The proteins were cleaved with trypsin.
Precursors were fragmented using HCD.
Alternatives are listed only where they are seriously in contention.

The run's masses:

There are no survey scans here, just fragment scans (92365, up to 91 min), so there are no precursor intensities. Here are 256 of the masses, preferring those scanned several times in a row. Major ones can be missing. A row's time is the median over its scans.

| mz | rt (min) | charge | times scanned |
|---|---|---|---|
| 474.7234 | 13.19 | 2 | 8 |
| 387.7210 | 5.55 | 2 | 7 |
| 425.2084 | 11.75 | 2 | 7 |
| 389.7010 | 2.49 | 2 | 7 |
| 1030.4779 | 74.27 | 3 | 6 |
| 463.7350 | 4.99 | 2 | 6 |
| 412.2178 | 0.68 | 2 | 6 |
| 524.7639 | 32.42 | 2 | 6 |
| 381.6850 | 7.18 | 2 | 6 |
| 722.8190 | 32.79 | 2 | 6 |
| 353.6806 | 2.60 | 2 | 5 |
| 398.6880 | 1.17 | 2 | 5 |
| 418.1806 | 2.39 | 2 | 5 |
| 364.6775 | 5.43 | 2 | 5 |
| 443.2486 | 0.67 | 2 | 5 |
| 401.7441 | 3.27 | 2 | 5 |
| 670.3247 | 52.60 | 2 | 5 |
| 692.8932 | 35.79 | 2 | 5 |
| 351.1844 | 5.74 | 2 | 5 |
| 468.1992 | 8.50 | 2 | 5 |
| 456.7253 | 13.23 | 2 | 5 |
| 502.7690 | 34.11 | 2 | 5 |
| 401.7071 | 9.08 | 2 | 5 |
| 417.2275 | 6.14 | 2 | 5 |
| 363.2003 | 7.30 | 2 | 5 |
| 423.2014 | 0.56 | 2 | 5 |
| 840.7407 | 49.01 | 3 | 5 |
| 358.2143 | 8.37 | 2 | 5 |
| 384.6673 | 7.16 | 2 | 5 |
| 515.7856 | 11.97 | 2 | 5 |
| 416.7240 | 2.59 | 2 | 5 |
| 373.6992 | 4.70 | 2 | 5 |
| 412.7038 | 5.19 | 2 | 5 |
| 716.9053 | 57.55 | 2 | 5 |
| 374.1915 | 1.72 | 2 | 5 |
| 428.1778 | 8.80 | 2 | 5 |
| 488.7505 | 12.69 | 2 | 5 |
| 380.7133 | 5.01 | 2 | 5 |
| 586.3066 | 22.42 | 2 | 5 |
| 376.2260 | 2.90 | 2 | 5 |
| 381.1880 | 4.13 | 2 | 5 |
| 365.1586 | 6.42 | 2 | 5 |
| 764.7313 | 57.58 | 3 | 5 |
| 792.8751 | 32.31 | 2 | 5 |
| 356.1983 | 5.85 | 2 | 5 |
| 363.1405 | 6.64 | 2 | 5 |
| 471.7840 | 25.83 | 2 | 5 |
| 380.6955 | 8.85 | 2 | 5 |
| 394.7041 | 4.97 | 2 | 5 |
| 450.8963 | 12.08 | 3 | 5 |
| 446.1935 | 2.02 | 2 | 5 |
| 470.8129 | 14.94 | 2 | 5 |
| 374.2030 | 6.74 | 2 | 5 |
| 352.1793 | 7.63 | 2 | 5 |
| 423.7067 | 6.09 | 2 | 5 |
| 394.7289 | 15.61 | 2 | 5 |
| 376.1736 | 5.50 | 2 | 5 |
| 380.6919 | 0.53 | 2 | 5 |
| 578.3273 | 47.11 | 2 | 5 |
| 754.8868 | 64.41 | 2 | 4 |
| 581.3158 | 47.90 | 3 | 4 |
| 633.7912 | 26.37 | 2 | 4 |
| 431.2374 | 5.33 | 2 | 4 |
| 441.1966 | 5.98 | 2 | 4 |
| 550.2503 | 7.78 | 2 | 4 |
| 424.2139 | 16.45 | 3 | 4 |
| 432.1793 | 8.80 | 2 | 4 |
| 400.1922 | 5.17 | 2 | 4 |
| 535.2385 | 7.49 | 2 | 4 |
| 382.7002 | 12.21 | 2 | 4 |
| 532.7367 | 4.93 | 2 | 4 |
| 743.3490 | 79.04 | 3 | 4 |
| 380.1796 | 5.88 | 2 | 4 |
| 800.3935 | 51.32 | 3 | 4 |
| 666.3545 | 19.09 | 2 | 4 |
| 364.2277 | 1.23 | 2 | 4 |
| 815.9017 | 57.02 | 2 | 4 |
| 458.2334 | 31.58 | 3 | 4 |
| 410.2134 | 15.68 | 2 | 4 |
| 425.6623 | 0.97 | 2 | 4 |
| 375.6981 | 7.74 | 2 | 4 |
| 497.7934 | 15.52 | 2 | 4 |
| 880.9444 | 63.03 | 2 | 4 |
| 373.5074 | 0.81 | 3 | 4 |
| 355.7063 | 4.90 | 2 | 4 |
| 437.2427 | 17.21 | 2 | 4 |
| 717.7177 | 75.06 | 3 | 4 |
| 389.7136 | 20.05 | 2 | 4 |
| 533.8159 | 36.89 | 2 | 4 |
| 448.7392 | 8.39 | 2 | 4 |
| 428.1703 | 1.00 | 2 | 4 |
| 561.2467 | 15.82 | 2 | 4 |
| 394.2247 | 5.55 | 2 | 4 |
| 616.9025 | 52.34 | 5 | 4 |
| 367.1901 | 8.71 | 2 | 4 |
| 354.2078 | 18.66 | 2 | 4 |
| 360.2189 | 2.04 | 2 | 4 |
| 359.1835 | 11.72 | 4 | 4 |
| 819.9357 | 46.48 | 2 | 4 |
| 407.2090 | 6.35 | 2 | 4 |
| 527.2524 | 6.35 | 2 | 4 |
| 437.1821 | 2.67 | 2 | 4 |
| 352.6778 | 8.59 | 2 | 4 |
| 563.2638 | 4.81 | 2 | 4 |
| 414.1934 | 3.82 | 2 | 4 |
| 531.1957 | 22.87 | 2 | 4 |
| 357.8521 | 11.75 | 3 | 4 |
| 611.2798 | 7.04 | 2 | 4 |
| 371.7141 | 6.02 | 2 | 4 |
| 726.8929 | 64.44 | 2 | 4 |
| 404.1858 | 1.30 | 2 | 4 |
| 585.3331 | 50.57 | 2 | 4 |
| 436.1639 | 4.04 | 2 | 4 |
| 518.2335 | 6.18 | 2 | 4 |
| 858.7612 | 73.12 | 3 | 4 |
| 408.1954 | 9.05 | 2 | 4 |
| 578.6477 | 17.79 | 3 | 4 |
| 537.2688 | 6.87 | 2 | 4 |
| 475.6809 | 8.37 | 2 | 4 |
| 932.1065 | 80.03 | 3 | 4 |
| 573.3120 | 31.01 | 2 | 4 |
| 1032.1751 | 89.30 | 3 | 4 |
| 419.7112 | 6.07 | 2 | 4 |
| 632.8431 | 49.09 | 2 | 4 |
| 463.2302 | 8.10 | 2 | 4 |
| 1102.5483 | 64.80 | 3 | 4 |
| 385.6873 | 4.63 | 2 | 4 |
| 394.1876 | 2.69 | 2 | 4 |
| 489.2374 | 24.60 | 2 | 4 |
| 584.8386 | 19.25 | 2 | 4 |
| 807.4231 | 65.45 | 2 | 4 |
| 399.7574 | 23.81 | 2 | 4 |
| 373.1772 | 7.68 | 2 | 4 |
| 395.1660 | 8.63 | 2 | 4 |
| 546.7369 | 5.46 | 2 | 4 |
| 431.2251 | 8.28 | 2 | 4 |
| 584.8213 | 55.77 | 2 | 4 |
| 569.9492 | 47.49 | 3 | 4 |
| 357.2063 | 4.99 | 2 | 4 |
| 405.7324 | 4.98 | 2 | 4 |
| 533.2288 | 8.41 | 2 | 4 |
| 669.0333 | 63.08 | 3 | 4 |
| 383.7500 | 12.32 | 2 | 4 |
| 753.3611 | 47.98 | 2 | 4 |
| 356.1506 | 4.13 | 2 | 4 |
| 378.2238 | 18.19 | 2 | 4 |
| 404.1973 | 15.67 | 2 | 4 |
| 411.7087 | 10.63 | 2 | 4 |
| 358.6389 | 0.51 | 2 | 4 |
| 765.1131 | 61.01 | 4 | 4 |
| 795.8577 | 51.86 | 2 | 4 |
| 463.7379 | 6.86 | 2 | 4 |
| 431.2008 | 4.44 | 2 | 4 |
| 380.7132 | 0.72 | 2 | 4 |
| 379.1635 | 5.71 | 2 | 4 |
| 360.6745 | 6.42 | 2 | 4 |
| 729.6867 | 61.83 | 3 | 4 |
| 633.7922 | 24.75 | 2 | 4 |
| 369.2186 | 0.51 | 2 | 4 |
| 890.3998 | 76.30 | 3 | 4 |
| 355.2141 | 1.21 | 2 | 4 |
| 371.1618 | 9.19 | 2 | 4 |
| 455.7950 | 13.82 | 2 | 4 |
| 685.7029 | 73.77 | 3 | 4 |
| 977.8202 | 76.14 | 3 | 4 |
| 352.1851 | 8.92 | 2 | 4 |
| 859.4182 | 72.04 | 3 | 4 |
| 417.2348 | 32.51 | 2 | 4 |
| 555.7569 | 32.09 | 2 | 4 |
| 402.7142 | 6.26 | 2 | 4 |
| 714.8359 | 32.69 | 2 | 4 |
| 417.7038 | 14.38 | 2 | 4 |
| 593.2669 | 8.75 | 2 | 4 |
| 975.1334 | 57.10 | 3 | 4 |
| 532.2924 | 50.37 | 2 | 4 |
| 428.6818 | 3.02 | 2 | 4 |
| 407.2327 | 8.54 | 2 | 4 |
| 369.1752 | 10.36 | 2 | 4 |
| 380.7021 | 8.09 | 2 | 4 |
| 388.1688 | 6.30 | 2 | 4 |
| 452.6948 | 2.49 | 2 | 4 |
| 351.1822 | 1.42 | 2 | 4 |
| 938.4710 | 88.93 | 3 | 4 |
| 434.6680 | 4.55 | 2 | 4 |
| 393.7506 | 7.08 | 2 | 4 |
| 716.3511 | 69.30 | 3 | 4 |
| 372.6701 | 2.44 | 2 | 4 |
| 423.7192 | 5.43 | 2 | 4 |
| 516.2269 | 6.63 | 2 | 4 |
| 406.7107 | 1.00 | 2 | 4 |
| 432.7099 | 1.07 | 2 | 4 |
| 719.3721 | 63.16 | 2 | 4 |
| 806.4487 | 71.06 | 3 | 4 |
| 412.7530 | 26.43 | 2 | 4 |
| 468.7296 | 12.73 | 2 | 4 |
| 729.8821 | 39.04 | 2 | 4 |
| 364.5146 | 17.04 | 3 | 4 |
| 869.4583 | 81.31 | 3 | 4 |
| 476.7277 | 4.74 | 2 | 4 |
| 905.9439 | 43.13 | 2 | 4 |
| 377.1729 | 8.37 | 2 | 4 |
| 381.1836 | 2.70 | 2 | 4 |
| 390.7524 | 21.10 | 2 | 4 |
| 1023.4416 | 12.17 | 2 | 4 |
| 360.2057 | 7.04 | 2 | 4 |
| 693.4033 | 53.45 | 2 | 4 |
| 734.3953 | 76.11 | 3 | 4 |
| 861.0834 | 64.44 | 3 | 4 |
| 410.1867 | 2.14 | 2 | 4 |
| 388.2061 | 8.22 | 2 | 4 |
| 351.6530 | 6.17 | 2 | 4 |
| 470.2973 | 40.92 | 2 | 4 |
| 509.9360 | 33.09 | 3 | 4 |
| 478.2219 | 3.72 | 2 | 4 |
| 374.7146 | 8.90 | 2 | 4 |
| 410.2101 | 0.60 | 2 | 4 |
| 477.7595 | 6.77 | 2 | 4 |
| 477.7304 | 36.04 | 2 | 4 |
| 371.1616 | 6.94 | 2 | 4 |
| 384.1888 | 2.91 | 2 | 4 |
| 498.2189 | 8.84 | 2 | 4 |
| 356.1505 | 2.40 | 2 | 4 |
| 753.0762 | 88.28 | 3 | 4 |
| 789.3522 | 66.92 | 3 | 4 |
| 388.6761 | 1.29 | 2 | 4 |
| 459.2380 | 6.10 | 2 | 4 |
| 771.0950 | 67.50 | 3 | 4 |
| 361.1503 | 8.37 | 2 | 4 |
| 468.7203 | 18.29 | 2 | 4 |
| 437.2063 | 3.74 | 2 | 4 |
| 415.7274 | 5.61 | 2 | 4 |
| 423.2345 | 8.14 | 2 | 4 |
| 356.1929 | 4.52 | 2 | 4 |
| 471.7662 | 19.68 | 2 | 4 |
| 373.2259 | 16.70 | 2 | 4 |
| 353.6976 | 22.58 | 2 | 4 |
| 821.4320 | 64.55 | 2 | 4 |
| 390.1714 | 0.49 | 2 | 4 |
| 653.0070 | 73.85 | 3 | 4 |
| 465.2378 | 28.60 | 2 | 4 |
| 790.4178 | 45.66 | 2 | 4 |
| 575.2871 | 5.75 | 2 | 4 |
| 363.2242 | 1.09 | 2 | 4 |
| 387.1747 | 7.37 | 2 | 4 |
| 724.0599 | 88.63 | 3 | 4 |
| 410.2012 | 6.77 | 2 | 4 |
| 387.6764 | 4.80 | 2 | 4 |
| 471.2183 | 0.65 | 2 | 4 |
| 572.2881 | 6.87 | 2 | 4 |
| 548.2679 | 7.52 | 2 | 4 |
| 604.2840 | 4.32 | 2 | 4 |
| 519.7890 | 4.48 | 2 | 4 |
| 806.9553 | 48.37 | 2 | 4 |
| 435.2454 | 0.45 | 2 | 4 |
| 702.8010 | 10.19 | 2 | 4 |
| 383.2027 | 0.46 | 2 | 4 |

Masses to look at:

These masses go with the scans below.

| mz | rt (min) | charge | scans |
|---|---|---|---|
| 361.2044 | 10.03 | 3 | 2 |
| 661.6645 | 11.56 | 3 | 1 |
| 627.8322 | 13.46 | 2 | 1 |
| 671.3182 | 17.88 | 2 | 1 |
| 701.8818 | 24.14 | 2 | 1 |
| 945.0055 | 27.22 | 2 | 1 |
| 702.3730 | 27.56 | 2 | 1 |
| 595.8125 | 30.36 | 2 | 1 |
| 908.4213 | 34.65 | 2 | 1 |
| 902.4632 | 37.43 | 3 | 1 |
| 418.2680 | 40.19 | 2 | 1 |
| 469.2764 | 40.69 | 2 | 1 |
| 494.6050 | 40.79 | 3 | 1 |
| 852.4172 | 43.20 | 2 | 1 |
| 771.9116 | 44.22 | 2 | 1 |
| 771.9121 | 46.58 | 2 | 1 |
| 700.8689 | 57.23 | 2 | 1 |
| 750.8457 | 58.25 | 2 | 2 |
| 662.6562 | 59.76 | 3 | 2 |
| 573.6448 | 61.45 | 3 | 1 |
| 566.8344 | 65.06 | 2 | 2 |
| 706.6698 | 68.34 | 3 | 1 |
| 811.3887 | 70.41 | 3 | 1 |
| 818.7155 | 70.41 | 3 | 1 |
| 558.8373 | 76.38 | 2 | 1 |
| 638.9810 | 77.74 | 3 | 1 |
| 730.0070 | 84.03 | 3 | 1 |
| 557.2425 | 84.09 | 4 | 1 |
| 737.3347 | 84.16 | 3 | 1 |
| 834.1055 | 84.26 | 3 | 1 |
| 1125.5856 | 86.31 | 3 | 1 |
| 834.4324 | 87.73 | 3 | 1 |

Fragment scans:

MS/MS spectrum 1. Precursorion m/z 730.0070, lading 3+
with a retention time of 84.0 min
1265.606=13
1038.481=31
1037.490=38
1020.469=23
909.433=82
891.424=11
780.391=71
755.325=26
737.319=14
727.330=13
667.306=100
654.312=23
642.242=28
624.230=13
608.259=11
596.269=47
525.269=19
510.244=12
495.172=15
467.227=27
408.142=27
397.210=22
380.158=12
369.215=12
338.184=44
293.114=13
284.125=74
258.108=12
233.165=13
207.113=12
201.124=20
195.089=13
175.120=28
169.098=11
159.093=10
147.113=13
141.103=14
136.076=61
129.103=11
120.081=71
Peak identities:
120.081  immonium F
136.076  immonium Y
141.103  int(PA-CO)
169.098  int(PA)
175.120  y1
207.113  a2
258.108  int(QE)
284.125  int(PAD)
293.114  int(YE)
338.184  y2
380.158  b3-H2O
397.210  int(DIPA)
408.142  int(YED)
467.227  y3
495.172  int(SYED)
510.244  y8-H2O 2+
525.269  int(PADLQ)
596.269  y4
624.230  b5-H2O
642.242  b5
654.312  int(PADLQE)
667.306  y5
727.330  a6
737.319  b6-H2O
755.325  b6
780.391  y6
891.424  y7-H2O
909.433  y7
1020.469  y8-NH3
1037.490  y8
1265.606  y10
Assignment: FSYEDIPADLQELAEEYR - 99%

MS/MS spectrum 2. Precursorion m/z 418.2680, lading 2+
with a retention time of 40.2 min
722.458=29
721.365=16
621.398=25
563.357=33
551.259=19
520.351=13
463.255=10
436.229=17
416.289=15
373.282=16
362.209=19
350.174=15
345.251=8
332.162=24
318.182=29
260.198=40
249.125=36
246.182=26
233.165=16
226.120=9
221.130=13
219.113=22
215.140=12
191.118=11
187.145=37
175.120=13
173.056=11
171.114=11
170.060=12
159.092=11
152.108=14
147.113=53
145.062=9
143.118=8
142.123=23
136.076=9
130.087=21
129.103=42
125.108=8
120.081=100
Peak identities:
120.081  immonium F
129.103  y1-H2O
130.087  y1-NH3
147.113  y1
187.145  a2
215.140  b2
221.130  int(TF-CO)
249.125  int(TF)
260.198  y2
332.162  int(TTF-H2O)
350.174  int(TTF)
362.209  int(TFI)
373.282  y3
463.255  b4
520.351  y4
621.398  y5
Assignment: LTTFILK - 99%

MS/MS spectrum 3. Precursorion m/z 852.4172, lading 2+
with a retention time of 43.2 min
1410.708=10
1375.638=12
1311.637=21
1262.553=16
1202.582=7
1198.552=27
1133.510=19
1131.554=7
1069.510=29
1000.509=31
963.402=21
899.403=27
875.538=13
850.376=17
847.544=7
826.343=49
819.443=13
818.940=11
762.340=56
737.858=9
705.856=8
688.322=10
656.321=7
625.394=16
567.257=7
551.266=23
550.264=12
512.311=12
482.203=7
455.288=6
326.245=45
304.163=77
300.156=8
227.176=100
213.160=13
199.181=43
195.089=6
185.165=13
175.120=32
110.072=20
Peak identities:
175.120  y1
304.163  y2
1000.509  y9
1131.554  y10
1202.582  y11
1311.637  b13-H2O
Assignment: EASLTAMPLSAEQAER - 85% / EASLTAMPISAEQAER - 5%
Further peaks fit a co-eluting peptide: ILVIEGLHPM[Oxidation]YDER (2+), giving b2 227.176, b3 326.245, b6 625.394, y6 826.343, b8 875.538, y7 963.402, y9 1133.510, y10 1262.553, y11 1375.638

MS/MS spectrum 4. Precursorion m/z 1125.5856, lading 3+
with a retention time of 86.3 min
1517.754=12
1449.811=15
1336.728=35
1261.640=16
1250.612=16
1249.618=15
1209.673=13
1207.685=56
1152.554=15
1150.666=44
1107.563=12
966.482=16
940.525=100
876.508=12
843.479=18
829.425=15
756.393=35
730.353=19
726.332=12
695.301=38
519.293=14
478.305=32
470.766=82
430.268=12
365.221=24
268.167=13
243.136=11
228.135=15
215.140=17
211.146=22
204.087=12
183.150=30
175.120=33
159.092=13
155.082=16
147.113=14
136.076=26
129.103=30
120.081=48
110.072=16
Peak identities:
155.082  int(GP)
175.120  y1
183.150  int(PL-CO)
211.146  int(PL)
215.140  a2
228.135  int(LN)
243.136  b2
268.167  int(GPL)
365.221  int(GPLP)
470.766  y9 2+
519.293  y5
726.332  b7-H2O
843.479  y8
940.525  y9
1150.666  y11
1207.685  y12
1336.728  y13
1449.811  y14
Assignment: ELGDIDTLEELNLENNLLEGPLPPNLGSLSR - 90%

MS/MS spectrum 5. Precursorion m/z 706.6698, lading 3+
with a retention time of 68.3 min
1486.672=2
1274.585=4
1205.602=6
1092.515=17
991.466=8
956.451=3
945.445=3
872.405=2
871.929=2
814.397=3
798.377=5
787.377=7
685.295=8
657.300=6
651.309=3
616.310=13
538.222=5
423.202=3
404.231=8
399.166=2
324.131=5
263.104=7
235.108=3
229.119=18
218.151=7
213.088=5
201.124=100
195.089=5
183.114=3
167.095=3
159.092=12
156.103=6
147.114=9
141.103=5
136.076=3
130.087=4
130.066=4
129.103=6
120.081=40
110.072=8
Peak identities:
110.072  immonium H
120.081  immonium F
129.103  y1-H2O
130.087  y1-NH3
147.114  y1
159.092  immonium W
167.095  int(GH-CO)
195.089  int(GH)
201.124  a2
213.088  int(PD)
218.151  y2
229.119  b2
235.108  int(FD-CO)
263.104  int(FD)
324.131  int(EGH)
399.166  int(PDW)
404.231  y3
423.202  int(VEGH)
616.310  y5
787.377  y7
814.397  y15 2+
945.445  y17 2+
991.466  y9
1092.515  y10
1205.602  y11
Assignment: DIFDVEGHITGFGNPDWAK - 99%

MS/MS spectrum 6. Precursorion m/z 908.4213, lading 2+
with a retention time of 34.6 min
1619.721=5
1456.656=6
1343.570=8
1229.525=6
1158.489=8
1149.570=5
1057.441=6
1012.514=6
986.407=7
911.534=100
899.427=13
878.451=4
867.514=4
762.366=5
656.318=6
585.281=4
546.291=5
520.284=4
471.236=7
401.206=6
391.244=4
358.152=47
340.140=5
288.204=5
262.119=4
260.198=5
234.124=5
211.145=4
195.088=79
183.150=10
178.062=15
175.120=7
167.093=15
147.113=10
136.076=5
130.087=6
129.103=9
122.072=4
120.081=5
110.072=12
Peak identities:
110.072  immonium H
120.081  immonium F
175.120  y1
234.124  a2
262.119  b2
288.204  y2
546.291  y4
762.366  y6
899.427  y7
1012.514  y8
1149.570  y9
Assignment: NFFEEHLHTDEEIR - 99%

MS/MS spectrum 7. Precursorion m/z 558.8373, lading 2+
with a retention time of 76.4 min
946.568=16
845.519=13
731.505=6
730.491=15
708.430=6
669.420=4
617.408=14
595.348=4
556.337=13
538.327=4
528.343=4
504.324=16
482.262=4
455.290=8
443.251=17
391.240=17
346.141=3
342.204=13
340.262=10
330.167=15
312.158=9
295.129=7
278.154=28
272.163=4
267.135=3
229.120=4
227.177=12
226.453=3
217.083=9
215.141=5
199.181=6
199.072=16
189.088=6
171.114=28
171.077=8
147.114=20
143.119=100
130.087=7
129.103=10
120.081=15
Peak identities:
129.103  y1-H2O
130.087  y1-NH3
143.119  a2
147.114  y1
171.114  b2
189.088  int(TD-CO)
199.072  int(TD-H2O)
199.181  int(LL-CO)
215.141  int(LT)
217.083  int(TD)
227.177  int(LL)
229.120  int(DL)
272.163  b3
278.154  y2
312.158  int(LTD-H2O)
330.167  int(LTD)
340.262  int(LLL)
342.204  int(DLL)
391.240  y3
443.251  int(LTDL)
455.290  int(DLLL)
482.262  b5-H2O
504.324  y4
595.348  b6-H2O
617.408  y5
708.430  b7-H2O
730.491  y6
845.519  y7
946.568  y8
Assignment: GLTDLLLIMK - 99%

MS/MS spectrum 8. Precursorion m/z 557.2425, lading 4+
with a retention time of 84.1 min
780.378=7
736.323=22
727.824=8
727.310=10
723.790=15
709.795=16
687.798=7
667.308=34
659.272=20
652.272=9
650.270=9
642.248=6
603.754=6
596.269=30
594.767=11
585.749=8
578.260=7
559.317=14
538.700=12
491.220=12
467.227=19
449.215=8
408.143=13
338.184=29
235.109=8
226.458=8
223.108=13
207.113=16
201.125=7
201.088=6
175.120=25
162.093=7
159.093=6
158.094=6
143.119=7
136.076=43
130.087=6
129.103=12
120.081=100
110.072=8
Compared with scan 1, this peptide measures about 37.94 Da heavier. The peaks in common include that scan's b5, y1, y2, y3, y4 and y5.
Peak identities:
120.081  immonium F
136.076  immonium Y
158.094  y1-NH3
175.120  y1
201.088  int(AE)
207.113  a2
235.109  b2
338.184  y2
408.143  int(YED)
449.215  y3-H2O
467.227  y3
578.260  y4-H2O
596.269  y4
642.248  b5
652.272  y10 2+
667.308  y5
687.798  y11 2+
736.323  y12 2+
Assignment: FSYEDIPADLQELAEEYR with a calcium ion in place of two protons (+37.947 Da) (unlocalised) - 90%

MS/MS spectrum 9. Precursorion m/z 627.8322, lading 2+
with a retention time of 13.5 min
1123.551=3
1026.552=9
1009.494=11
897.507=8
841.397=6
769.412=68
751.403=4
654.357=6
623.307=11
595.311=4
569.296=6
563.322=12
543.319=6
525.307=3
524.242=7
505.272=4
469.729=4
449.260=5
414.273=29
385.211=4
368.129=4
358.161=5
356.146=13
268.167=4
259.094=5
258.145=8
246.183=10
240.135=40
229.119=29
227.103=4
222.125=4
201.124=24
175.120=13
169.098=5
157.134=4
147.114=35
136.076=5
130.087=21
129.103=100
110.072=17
Peak identities:
129.103  y1-H2O
130.087  y1-NH3
147.114  y1
169.098  int(PA)
201.124  a2
227.103  int(PE)
229.119  b2
240.135  int(EK-H2O)
246.183  y2
258.145  int(EK)
259.094  int(EE)
268.167  int(PAV)
356.146  int(PEE)
358.161  b3
385.211  y7 2+
414.273  y4
449.260  y8 2+
469.729  b8 2+
525.307  y5-H2O
543.319  y5
569.296  y10-H2O 2+
623.307  int(PEEPAV)
751.403  y7-H2O
769.412  y7
841.397  b7
897.507  y8
1009.494  b9
1026.552  y9
Assignment: VEEKPEEPAVK - 99%

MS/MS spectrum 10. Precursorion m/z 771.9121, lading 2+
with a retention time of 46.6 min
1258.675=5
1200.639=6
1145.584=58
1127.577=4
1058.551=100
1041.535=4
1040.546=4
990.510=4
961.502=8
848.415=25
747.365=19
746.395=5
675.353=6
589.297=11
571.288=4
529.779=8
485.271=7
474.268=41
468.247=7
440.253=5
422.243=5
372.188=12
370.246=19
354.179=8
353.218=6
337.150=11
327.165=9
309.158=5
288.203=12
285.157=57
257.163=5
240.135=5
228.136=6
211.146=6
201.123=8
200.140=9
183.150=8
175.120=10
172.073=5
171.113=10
Peak identities:
171.113  b2
172.073  int(GN)
175.120  y1
183.150  int(PL-CO)
200.140  int(NI-CO)
201.123  int(IS)
211.146  int(PL)
228.136  int(NI)
257.163  a3
285.157  b3
288.203  y2
372.188  int(GNIS)
468.247  b5-NH3
474.268  y4
485.271  b5
529.779  y10 2+
571.288  y5-H2O
589.297  y5
747.365  y7
848.415  y8
961.502  y9
1040.546  y10-H2O
1058.551  y10
1127.577  y11-H2O
1145.584  y11
1258.675  y12
Assignment: LGNISPLTGTN[Deamidated]GEIR - 99%

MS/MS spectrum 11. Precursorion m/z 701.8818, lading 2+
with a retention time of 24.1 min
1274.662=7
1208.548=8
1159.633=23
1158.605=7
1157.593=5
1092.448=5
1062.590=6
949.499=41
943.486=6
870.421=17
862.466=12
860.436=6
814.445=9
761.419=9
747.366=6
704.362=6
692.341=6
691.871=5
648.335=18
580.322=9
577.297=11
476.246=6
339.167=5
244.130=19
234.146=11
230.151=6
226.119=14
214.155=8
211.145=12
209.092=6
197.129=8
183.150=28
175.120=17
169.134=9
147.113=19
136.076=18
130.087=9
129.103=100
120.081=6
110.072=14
Peak identities:
129.103  y1-H2O
130.087  y1-NH3
147.113  y1
226.119  b2-H2O
234.146  y2
244.130  b2
476.246  y5
577.297  y6
580.322  y12 2+
648.335  y7
761.419  y8
862.466  y9
949.499  y10
1062.590  y11
1159.633  y12
1274.662  y13
Assignment: KDPISTLATNGASK - 99%

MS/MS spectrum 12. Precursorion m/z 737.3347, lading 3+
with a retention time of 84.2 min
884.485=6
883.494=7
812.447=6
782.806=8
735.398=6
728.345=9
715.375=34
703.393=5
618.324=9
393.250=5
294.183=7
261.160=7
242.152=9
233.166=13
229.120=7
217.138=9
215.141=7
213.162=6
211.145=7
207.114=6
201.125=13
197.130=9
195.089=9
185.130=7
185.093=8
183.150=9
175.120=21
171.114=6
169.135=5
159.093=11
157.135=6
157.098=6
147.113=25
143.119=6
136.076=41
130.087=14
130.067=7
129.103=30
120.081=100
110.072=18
Peak identities: nothing assigned
Assignment: unknown

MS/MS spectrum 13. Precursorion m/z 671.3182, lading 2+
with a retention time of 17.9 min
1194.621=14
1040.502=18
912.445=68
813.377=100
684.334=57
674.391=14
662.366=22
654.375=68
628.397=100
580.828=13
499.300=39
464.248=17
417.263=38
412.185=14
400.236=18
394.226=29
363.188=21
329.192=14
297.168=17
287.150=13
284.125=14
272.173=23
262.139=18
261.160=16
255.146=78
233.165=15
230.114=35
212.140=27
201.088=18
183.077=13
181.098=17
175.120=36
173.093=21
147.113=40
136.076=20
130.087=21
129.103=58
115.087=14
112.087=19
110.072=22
Peak identities:
112.087  immonium R-NH3
136.076  immonium Y
173.093  a2
175.120  y1
183.077  b2-H2O
201.088  b2
284.125  b3-H2O
412.185  b4-H2O
464.248  y4
684.334  y6
813.377  y7
912.445  y8
1040.502  y9
Assignment: EATQVEGYSTTR - 99%

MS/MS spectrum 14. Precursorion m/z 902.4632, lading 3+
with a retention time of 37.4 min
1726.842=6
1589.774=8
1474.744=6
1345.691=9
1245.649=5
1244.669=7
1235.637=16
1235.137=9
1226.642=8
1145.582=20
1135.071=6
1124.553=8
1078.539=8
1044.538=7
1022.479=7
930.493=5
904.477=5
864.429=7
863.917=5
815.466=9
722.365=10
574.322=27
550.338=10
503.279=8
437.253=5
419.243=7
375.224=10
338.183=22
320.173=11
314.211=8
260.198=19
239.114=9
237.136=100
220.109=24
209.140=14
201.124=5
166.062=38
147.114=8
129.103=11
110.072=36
Peak identities:
110.072  immonium H
129.103  y1-H2O
147.114  y1
201.124  int(TV)
209.140  a2
237.136  b2
239.114  int(HT)
260.198  y2
314.211  int(TVL)
320.173  b3-H2O
338.183  b3
375.224  y3
419.243  b4-H2O
437.253  b4
503.279  y4
550.338  b5
574.322  y5
722.365  b13-H2O 2+
815.466  y7
863.917  y15 2+
930.493  y8
1044.538  y9
1078.539  y19 2+
1135.071  y20 2+
1145.582  y10
1226.642  y11-H2O
1235.137  y22 2+
1235.637  y22 2+ isotope
1345.691  y12
1474.744  y13
1589.774  y14
1726.842  y15
Assignment: VHTVLISTQHDETVTNDQIAQDLK - 99%

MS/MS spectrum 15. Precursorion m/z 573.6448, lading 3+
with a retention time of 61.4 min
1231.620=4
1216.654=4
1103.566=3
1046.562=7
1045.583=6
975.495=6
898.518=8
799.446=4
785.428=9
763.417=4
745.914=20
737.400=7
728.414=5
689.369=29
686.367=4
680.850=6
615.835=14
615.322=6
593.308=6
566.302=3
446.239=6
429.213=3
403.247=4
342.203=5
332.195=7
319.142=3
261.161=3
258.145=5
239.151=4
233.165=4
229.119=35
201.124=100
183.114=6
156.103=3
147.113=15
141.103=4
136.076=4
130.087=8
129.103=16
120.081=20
Peak identities:
120.081  immonium F
129.103  y1-H2O
130.087  y1-NH3
147.113  y1
201.124  a2
229.119  b2
233.165  int(LF-CO)
258.145  y2-NH3
261.161  int(LF)
319.142  int(FNG)
332.195  y3
342.203  b3
403.247  int(FVR)
429.213  y4-NH3
446.239  y4
566.302  y10 2+
593.308  y5
615.835  y11 2+
680.850  y12-NH3 2+
689.369  y12 2+
737.400  y13-NH3 2+
745.914  y13 2+
763.417  y7
975.495  y9
Assignment: DLLFVRPDAVFNGQK - 99%

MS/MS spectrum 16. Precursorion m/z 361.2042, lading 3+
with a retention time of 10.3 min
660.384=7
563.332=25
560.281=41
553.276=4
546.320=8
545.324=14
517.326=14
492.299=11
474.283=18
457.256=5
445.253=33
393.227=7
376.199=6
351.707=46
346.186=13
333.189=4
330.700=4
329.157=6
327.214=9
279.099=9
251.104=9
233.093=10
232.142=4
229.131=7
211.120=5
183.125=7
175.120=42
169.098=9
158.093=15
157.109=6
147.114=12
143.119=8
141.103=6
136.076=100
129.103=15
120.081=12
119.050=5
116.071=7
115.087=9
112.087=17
Peak identities: nothing assigned
Assignment: unassigned

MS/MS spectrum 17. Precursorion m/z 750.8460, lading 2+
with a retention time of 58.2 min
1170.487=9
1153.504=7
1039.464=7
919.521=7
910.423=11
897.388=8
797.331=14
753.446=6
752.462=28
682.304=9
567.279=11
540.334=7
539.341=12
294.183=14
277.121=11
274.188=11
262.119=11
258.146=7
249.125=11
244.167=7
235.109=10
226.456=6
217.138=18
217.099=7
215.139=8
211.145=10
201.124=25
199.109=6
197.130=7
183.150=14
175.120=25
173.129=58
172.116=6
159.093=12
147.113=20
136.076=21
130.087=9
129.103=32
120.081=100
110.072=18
Peak identities:
120.081  immonium F
129.103  y1-H2O
130.087  y1-NH3
147.113  y1
173.129  a2
201.124  b2
262.119  int(FN)
294.183  y2
567.279  y5
682.304  y6
797.331  y7
910.423  y8
1039.464  y9
1153.504  y10
Assignment: SIFNELDDTGDFK - 99%

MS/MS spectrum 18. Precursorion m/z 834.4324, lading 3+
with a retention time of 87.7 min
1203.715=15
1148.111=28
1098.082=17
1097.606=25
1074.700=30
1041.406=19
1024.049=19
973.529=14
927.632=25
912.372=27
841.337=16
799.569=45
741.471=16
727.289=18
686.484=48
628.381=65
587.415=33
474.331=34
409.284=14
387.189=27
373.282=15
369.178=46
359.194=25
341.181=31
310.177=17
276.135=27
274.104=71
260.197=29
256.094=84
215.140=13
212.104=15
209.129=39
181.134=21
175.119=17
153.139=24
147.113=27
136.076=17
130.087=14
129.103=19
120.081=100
Peak identities:
120.081  immonium F
129.103  y1-H2O
130.087  y1-NH3
147.113  y1
212.104  int(PN)
215.140  int(TI)
256.094  b3-H2O
260.197  y2
274.104  b3
276.135  int(FQ)
359.194  a4
369.178  b4-H2O
373.282  y3
387.189  b4
474.331  y4
587.415  y5
686.484  y6
799.569  y7
927.632  y8
1074.700  y9
Assignment: N[Deamidated]GTIPDPNSTDNAEFQLVLTIIK - 98%

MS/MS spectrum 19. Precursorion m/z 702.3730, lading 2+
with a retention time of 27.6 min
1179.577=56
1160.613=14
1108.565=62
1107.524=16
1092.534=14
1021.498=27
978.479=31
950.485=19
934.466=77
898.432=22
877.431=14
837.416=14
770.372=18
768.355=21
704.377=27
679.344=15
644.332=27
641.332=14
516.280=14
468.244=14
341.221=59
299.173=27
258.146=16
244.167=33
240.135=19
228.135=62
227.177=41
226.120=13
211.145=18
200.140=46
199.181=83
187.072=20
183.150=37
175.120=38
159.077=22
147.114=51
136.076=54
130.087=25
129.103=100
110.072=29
Peak identities:
129.103  y1-H2O
130.087  y1-NH3
147.114  y1
226.120  b2-H2O
950.485  y10
1160.613  y12
Assignment: KDPISTLATN[Deamidated]GASK - 40%

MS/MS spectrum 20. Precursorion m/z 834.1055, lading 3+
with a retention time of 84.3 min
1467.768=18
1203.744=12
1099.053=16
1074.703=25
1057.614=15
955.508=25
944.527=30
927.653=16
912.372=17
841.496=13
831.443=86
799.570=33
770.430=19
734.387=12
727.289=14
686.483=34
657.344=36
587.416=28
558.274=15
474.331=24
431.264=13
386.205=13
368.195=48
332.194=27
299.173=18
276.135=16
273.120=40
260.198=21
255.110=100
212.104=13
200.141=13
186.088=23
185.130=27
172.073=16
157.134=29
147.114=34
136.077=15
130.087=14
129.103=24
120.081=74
Compared with scan 18, the neutral mass is about 0.98 Da lighter. The peaks in common include scan 18's y1, y2, y4, y5, y6, y7 and y9. Moved by the same mass: that scan's b3 to 273.120, b4 to 386.205.
Peak identities:
120.081  immonium F
129.103  y1-H2O
130.087  y1-NH3
147.114  y1
172.073  b2
186.088  int(NA)
212.104  int(PN)
255.110  b3-H2O
260.198  y2
273.120  b3
276.135  int(FQ)
368.195  b4-H2O
386.205  b4
474.331  y4
587.416  y5
686.483  y6
799.570  y7
1074.703  y9
1203.744  y10
Assignment: NGTIPDPNSTDNAEFQLVLTIIK - 99%

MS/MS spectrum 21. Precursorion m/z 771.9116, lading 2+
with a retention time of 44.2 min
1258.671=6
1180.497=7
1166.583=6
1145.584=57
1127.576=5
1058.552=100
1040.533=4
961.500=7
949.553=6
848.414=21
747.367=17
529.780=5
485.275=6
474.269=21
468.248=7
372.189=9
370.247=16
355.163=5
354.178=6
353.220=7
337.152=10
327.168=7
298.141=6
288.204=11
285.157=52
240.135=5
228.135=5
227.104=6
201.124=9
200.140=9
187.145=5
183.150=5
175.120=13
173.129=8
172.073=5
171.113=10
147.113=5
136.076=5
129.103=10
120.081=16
The same precursor as scan 10, but 2 min earlier. Shared peaks include that scan's y4, y7, y8, y9, y10, y10 2+, y11 and y12.
Peak identities:
171.113  b2
172.073  int(GN)
173.129  int(IS-CO)
175.120  y1
200.140  int(NI-CO)
201.124  int(IS)
228.135  int(NI)
285.157  b3
288.204  y2
372.189  int(GNIS)
468.248  b5-NH3
474.269  y4
485.275  b5
529.780  y10 2+
747.367  y7
848.414  y8
961.500  y9
1040.533  y10-H2O
1058.552  y10
1127.576  y11-H2O
1145.584  y11
1258.671  y12
Assignment: LGNISPLTGTN[Deamidated]GEIR - 95%

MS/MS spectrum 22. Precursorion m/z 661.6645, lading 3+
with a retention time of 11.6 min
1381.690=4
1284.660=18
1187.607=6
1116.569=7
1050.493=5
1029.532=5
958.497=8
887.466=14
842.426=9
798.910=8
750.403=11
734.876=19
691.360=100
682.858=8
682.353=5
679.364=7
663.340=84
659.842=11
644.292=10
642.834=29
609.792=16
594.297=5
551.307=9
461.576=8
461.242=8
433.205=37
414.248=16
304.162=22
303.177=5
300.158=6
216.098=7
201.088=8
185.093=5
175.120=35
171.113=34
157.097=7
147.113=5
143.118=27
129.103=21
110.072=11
Peak identities:
110.072  immonium H
143.118  a2
157.097  int(SP-CO)
171.113  b2
175.120  y1
185.093  int(SP)
201.088  int(AE)
216.098  int(SGA)
300.158  b3
414.248  y4
551.307  y5
642.834  y13 2+
679.364  y6
682.353  y14-H2O 2+
691.360  y14 2+
734.876  y15 2+
750.403  y7
798.910  y17 2+
842.426  y18 2+
887.466  y8
958.497  y9
1029.532  y10
1116.569  y11
1187.607  y12
1284.660  y13
Assignment: VAESGASPPASAAHAQHPAAR - 99%

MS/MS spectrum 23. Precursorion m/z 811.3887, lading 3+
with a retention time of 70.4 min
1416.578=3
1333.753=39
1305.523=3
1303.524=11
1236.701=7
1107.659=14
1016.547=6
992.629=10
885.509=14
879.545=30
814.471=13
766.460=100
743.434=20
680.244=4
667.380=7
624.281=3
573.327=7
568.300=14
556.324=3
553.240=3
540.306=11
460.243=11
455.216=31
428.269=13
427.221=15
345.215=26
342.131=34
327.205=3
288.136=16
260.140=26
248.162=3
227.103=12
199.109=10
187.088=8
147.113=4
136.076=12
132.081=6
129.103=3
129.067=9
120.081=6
Peak identities:
120.081  immonium F
129.103  y1-H2O
136.076  immonium Y
147.113  y1
187.088  b2-H2O
248.162  y2
327.205  y3-H2O
345.215  y3
427.221  int(IDPT)
460.243  y4
553.240  b5
573.327  y5
624.281  b6
743.434  y7
814.471  y8
885.509  y9
1016.547  y10
1303.524  b12
Assignment: FGYNAATGNYEDLMAAGIIDPTK - 99%
Further peaks fit a co-eluting peptide: TWPEDIIPLQPVGR (2+), giving b2 288.136, y5 556.324, y7 766.460, y8 879.545, y9 992.629, y10 1107.659, y11 1236.701, y12 1333.753

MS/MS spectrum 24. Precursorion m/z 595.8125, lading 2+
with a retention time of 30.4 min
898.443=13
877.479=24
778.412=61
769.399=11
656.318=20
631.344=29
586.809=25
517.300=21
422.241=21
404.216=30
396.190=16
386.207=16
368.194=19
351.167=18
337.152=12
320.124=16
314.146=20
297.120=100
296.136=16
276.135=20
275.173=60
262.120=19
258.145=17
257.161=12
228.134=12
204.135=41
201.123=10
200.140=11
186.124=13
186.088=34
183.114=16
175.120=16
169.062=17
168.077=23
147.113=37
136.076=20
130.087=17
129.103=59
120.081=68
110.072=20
Peak identities:
120.081  immonium F
129.103  y1-H2O
130.087  y1-NH3
147.113  y1
168.077  b2-H2O
169.062  b2-NH3
186.088  b2
186.124  y2-H2O
200.140  int(QV-CO)
204.135  y2
228.134  int(QV)
257.161  y3-H2O
258.145  y3-NH3
262.120  int(FN)
275.173  y3
296.136  b3-H2O
297.120  b3-NH3
314.146  b3
386.207  y4-H2O
396.190  b4-NH3
404.216  y4
517.300  y5
586.809  parent-H2O 2+
631.344  y6
656.318  b6-H2O
769.399  b7-H2O
778.412  y7
877.479  y8
898.443  b8-H2O
Assignment: QGQVFNIEAGK - 99%

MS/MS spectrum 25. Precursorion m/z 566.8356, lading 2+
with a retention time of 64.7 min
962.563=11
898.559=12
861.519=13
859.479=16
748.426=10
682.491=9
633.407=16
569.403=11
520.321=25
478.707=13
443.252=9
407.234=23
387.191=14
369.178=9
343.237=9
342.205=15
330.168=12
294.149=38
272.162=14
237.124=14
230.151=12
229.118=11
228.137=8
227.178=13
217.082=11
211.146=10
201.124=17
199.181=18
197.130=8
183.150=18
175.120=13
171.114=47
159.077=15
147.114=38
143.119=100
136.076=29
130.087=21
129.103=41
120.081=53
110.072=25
Compared with scan 7, this peptide measures about 16.00 Da heavier. The peaks in common include scan 7's b2, b3 and y1. Shifted by that mass: that scan's y2 to 294.149, y3 to 407.234, y4 to 520.321, y5 to 633.407, y7 to 861.519.
Peak identities:
129.103  y1-H2O
130.087  y1-NH3
143.119  a2
147.114  y1
171.114  b2
199.181  int(LL-CO)
201.124  int(DL-CO)
217.082  int(TD)
227.178  int(LL)
229.118  int(DL)
230.151  y2-CH4SO
272.162  b3
294.149  y2
330.168  int(LTD)
342.205  int(DLL)
343.237  y3-CH4SO
369.178  b4-H2O
387.191  b4
407.234  y3
443.252  int(LTDL)
520.321  y4
569.403  y5-CH4SO
633.407  y5
682.491  y6-CH4SO
861.519  y7
962.563  y8
Assignment: GLTDLLLIM[Oxidation]K - 99%

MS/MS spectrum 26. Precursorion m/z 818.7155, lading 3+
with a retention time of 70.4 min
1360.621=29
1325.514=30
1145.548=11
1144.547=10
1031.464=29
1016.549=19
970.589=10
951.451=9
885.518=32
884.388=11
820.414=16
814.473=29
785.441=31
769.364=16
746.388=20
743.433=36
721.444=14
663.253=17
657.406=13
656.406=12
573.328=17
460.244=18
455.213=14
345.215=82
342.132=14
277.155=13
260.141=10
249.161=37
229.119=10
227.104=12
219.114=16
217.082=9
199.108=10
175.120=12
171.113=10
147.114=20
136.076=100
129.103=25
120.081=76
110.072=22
Peak identities:
120.081  immonium F
129.103  y1-H2O
136.076  immonium Y
147.114  y1
171.113  int(GI)
199.108  int(PT)
229.119  int(DL)
345.215  y3
460.244  y4
573.328  y5
743.433  y7
814.473  y8
885.518  y9
951.451  y18 2+
1016.549  y10
1325.514  b12
Assignment: FGYNAATGNYEDLMAAGIIDPTK plus a sodium ion in place of a proton (+21.982 Da), site not determined - 40%

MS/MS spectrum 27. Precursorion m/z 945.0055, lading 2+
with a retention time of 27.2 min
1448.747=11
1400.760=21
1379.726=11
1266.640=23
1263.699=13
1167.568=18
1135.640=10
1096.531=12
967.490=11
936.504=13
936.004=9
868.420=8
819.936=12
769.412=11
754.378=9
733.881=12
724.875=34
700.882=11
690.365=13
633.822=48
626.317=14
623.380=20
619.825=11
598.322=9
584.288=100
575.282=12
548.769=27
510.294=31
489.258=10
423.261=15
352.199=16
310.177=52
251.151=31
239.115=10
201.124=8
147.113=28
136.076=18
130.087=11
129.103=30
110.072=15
Peak identities:
110.072  immonium H
129.103  y1-H2O
130.087  y1-NH3
136.076  immonium Y
147.113  y1
201.124  int(LS)
239.115  int(HT)
251.151  b2
310.177  y2
352.199  b3
423.261  y3
489.258  b4
510.294  y4
548.769  b9 2+
575.282  b10-H2O 2+
584.288  b10 2+
598.322  a5
623.380  y5
626.317  b5
633.822  b11 2+
690.365  b12 2+
700.882  y12 2+
724.875  b13-H2O 2+
733.881  b13 2+
754.378  b6
769.412  y13 2+
819.936  y14 2+
868.420  b7
936.004  parent-H2O 2+
936.504  parent-H2O 2+ isotope
967.490  b8
1096.531  b9
1135.640  y10
1167.568  b10
1263.699  y11
1266.640  b11
1379.726  b12
1400.760  y12
1448.747  b13-H2O
Assignment: LHTHHQNVEAVLSLYK - 99%

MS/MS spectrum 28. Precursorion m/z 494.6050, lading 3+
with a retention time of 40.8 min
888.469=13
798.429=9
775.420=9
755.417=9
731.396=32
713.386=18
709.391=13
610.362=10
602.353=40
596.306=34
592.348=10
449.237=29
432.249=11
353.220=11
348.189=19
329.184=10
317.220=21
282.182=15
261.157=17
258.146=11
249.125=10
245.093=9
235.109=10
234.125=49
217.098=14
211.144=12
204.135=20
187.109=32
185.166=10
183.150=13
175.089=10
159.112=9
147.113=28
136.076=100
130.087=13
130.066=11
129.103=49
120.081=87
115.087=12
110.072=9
Peak identities:
120.081  immonium F
129.103  y1-H2O
130.087  y1-NH3
136.076  immonium Y
147.113  y1
183.150  int(PL-CO)
211.144  int(PL)
235.109  int(AY)
249.125  int(FT)
258.146  b2
261.157  y2
282.182  int(PLA)
348.189  y3
353.220  int(PLAA)
449.237  y4
592.348  b6-H2O
596.306  y5
610.362  b6
709.391  y6
755.417  b7-H2O
Assignment: EKPLAAYLFTSNK - 99%

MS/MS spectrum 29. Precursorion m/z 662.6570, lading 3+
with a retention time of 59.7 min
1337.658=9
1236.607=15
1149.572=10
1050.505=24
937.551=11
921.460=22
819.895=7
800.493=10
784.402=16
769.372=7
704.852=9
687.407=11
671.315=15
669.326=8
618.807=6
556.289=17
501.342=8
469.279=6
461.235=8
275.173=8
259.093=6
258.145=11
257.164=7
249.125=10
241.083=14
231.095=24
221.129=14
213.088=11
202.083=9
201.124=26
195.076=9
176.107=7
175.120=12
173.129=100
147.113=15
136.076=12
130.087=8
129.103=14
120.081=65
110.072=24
Peak identities:
110.072  immonium H
120.081  immonium F
136.076  immonium Y
173.129  a2
175.120  y1
201.124  b2
221.129  int(FT-CO)
249.125  int(FT)
461.235  y7 2+
556.289  y4
618.807  y10 2+
669.326  y11 2+
671.315  y5
704.852  y12 2+
769.372  y13 2+
784.402  y6
819.895  y14 2+
921.460  y7
1050.505  y8
1149.572  y9
1236.607  y10
1337.658  y11
Assignment: SIFTEATSVEHLDAFYR - 99%

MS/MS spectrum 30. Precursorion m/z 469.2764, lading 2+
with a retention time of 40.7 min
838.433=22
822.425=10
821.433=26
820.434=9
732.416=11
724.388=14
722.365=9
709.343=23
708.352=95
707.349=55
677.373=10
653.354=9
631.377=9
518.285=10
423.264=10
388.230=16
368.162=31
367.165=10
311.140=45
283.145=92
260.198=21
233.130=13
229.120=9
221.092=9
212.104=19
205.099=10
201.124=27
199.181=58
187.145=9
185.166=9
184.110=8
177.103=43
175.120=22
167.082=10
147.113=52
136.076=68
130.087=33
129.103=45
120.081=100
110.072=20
Peak identities: nothing assigned
Assignment: unknown

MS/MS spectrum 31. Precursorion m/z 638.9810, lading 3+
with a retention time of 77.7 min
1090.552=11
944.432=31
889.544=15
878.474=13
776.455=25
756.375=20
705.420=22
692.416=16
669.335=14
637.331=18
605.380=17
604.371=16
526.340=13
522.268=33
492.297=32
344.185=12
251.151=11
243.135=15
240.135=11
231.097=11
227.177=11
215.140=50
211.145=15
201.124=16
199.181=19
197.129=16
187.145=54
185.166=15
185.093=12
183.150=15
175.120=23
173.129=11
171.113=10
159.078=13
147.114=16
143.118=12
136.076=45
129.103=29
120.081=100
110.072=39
Peak identities:
120.081  immonium F
136.076  immonium Y
159.078  b2
175.120  y1
522.268  y4
669.335  y5
756.375  y6
944.432  y8
Assignment: ASDLDVASVLGMSFPSYR - 90%

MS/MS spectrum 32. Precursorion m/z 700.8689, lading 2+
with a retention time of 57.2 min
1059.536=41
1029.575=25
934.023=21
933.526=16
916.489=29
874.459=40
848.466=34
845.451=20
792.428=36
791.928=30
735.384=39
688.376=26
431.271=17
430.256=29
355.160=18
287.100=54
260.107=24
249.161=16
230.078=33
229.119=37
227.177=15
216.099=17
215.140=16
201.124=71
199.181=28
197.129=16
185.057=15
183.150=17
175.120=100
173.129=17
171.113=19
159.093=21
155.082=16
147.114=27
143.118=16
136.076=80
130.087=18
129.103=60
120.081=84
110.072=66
Peak identities:
159.093  immonium W
175.120  y1
201.124  a2
229.119  b2
688.376  y6
874.459  y7
1059.536  y9
Assignment: DILGQWTNQGIR - 90%

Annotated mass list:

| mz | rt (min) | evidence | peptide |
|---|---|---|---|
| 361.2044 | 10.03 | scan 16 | not assigned |
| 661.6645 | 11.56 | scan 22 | VAESGASPPASAAHAQHPAAR |
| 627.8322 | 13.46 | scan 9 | VEEKPEEPAVK |
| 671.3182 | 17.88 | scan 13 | EATQVEGYSTTR |
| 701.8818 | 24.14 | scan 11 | KDPISTLATNGASK |
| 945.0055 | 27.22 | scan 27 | LHTHHQNVEAVLSLYK |
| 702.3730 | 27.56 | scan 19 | KDPISTLATN[Deamidated]GASK (only a guess) |
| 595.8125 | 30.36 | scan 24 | QGQVFNIEAGK |
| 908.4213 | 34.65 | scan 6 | NFFEEHLHTDEEIR |
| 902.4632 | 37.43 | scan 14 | VHTVLISTQHDETVTNDQIAQDLK |
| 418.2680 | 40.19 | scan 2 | LTTFILK |
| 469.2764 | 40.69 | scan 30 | not assigned |
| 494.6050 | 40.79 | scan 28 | EKPLAAYLFTSNK |
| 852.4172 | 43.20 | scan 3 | EASLTAMPLSAEQAER |
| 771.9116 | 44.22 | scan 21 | LGNISPLTGTN[Deamidated]GEIR |
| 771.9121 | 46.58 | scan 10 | LGNISPLTGTN[Deamidated]GEIR |
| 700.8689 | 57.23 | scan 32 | DILGQWTNQGIR |
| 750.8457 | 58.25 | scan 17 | SIFNELDDTGDFK |
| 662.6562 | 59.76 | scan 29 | SIFTEATSVEHLDAFYR |
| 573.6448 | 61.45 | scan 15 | DLLFVRPDAVFNGQK |
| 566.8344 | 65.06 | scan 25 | GLTDLLLIM[Oxidation]K |
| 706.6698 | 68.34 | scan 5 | DIFDVEGHITGFGNPDWAK |
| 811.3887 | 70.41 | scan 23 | FGYNAATGNYEDLMAAGIIDPTK |
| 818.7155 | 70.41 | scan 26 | FGYNAATGNYEDLMAAGIIDPTK + a sodium ion in place of a proton (+21.982 Da) (site open) (only a guess) |
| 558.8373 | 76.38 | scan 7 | GLTDLLLIMK |
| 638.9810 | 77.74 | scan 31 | ASDLDVASVLGMSFPSYR |
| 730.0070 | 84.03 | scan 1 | FSYEDIPADLQELAEEYR |
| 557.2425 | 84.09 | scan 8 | FSYEDIPADLQELAEEYR plus a calcium ion in place of two protons (+37.947 Da), site not determined |
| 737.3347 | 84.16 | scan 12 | not assigned |
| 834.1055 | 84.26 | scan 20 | NGTIPDPNSTDNAEFQLVLTIIK |
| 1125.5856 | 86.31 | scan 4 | ELGDIDTLEELNLENNLLEGPLPPNLGSLSR |
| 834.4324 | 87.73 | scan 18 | N[Deamidated]GTIPDPNSTDNAEFQLVLTIIK |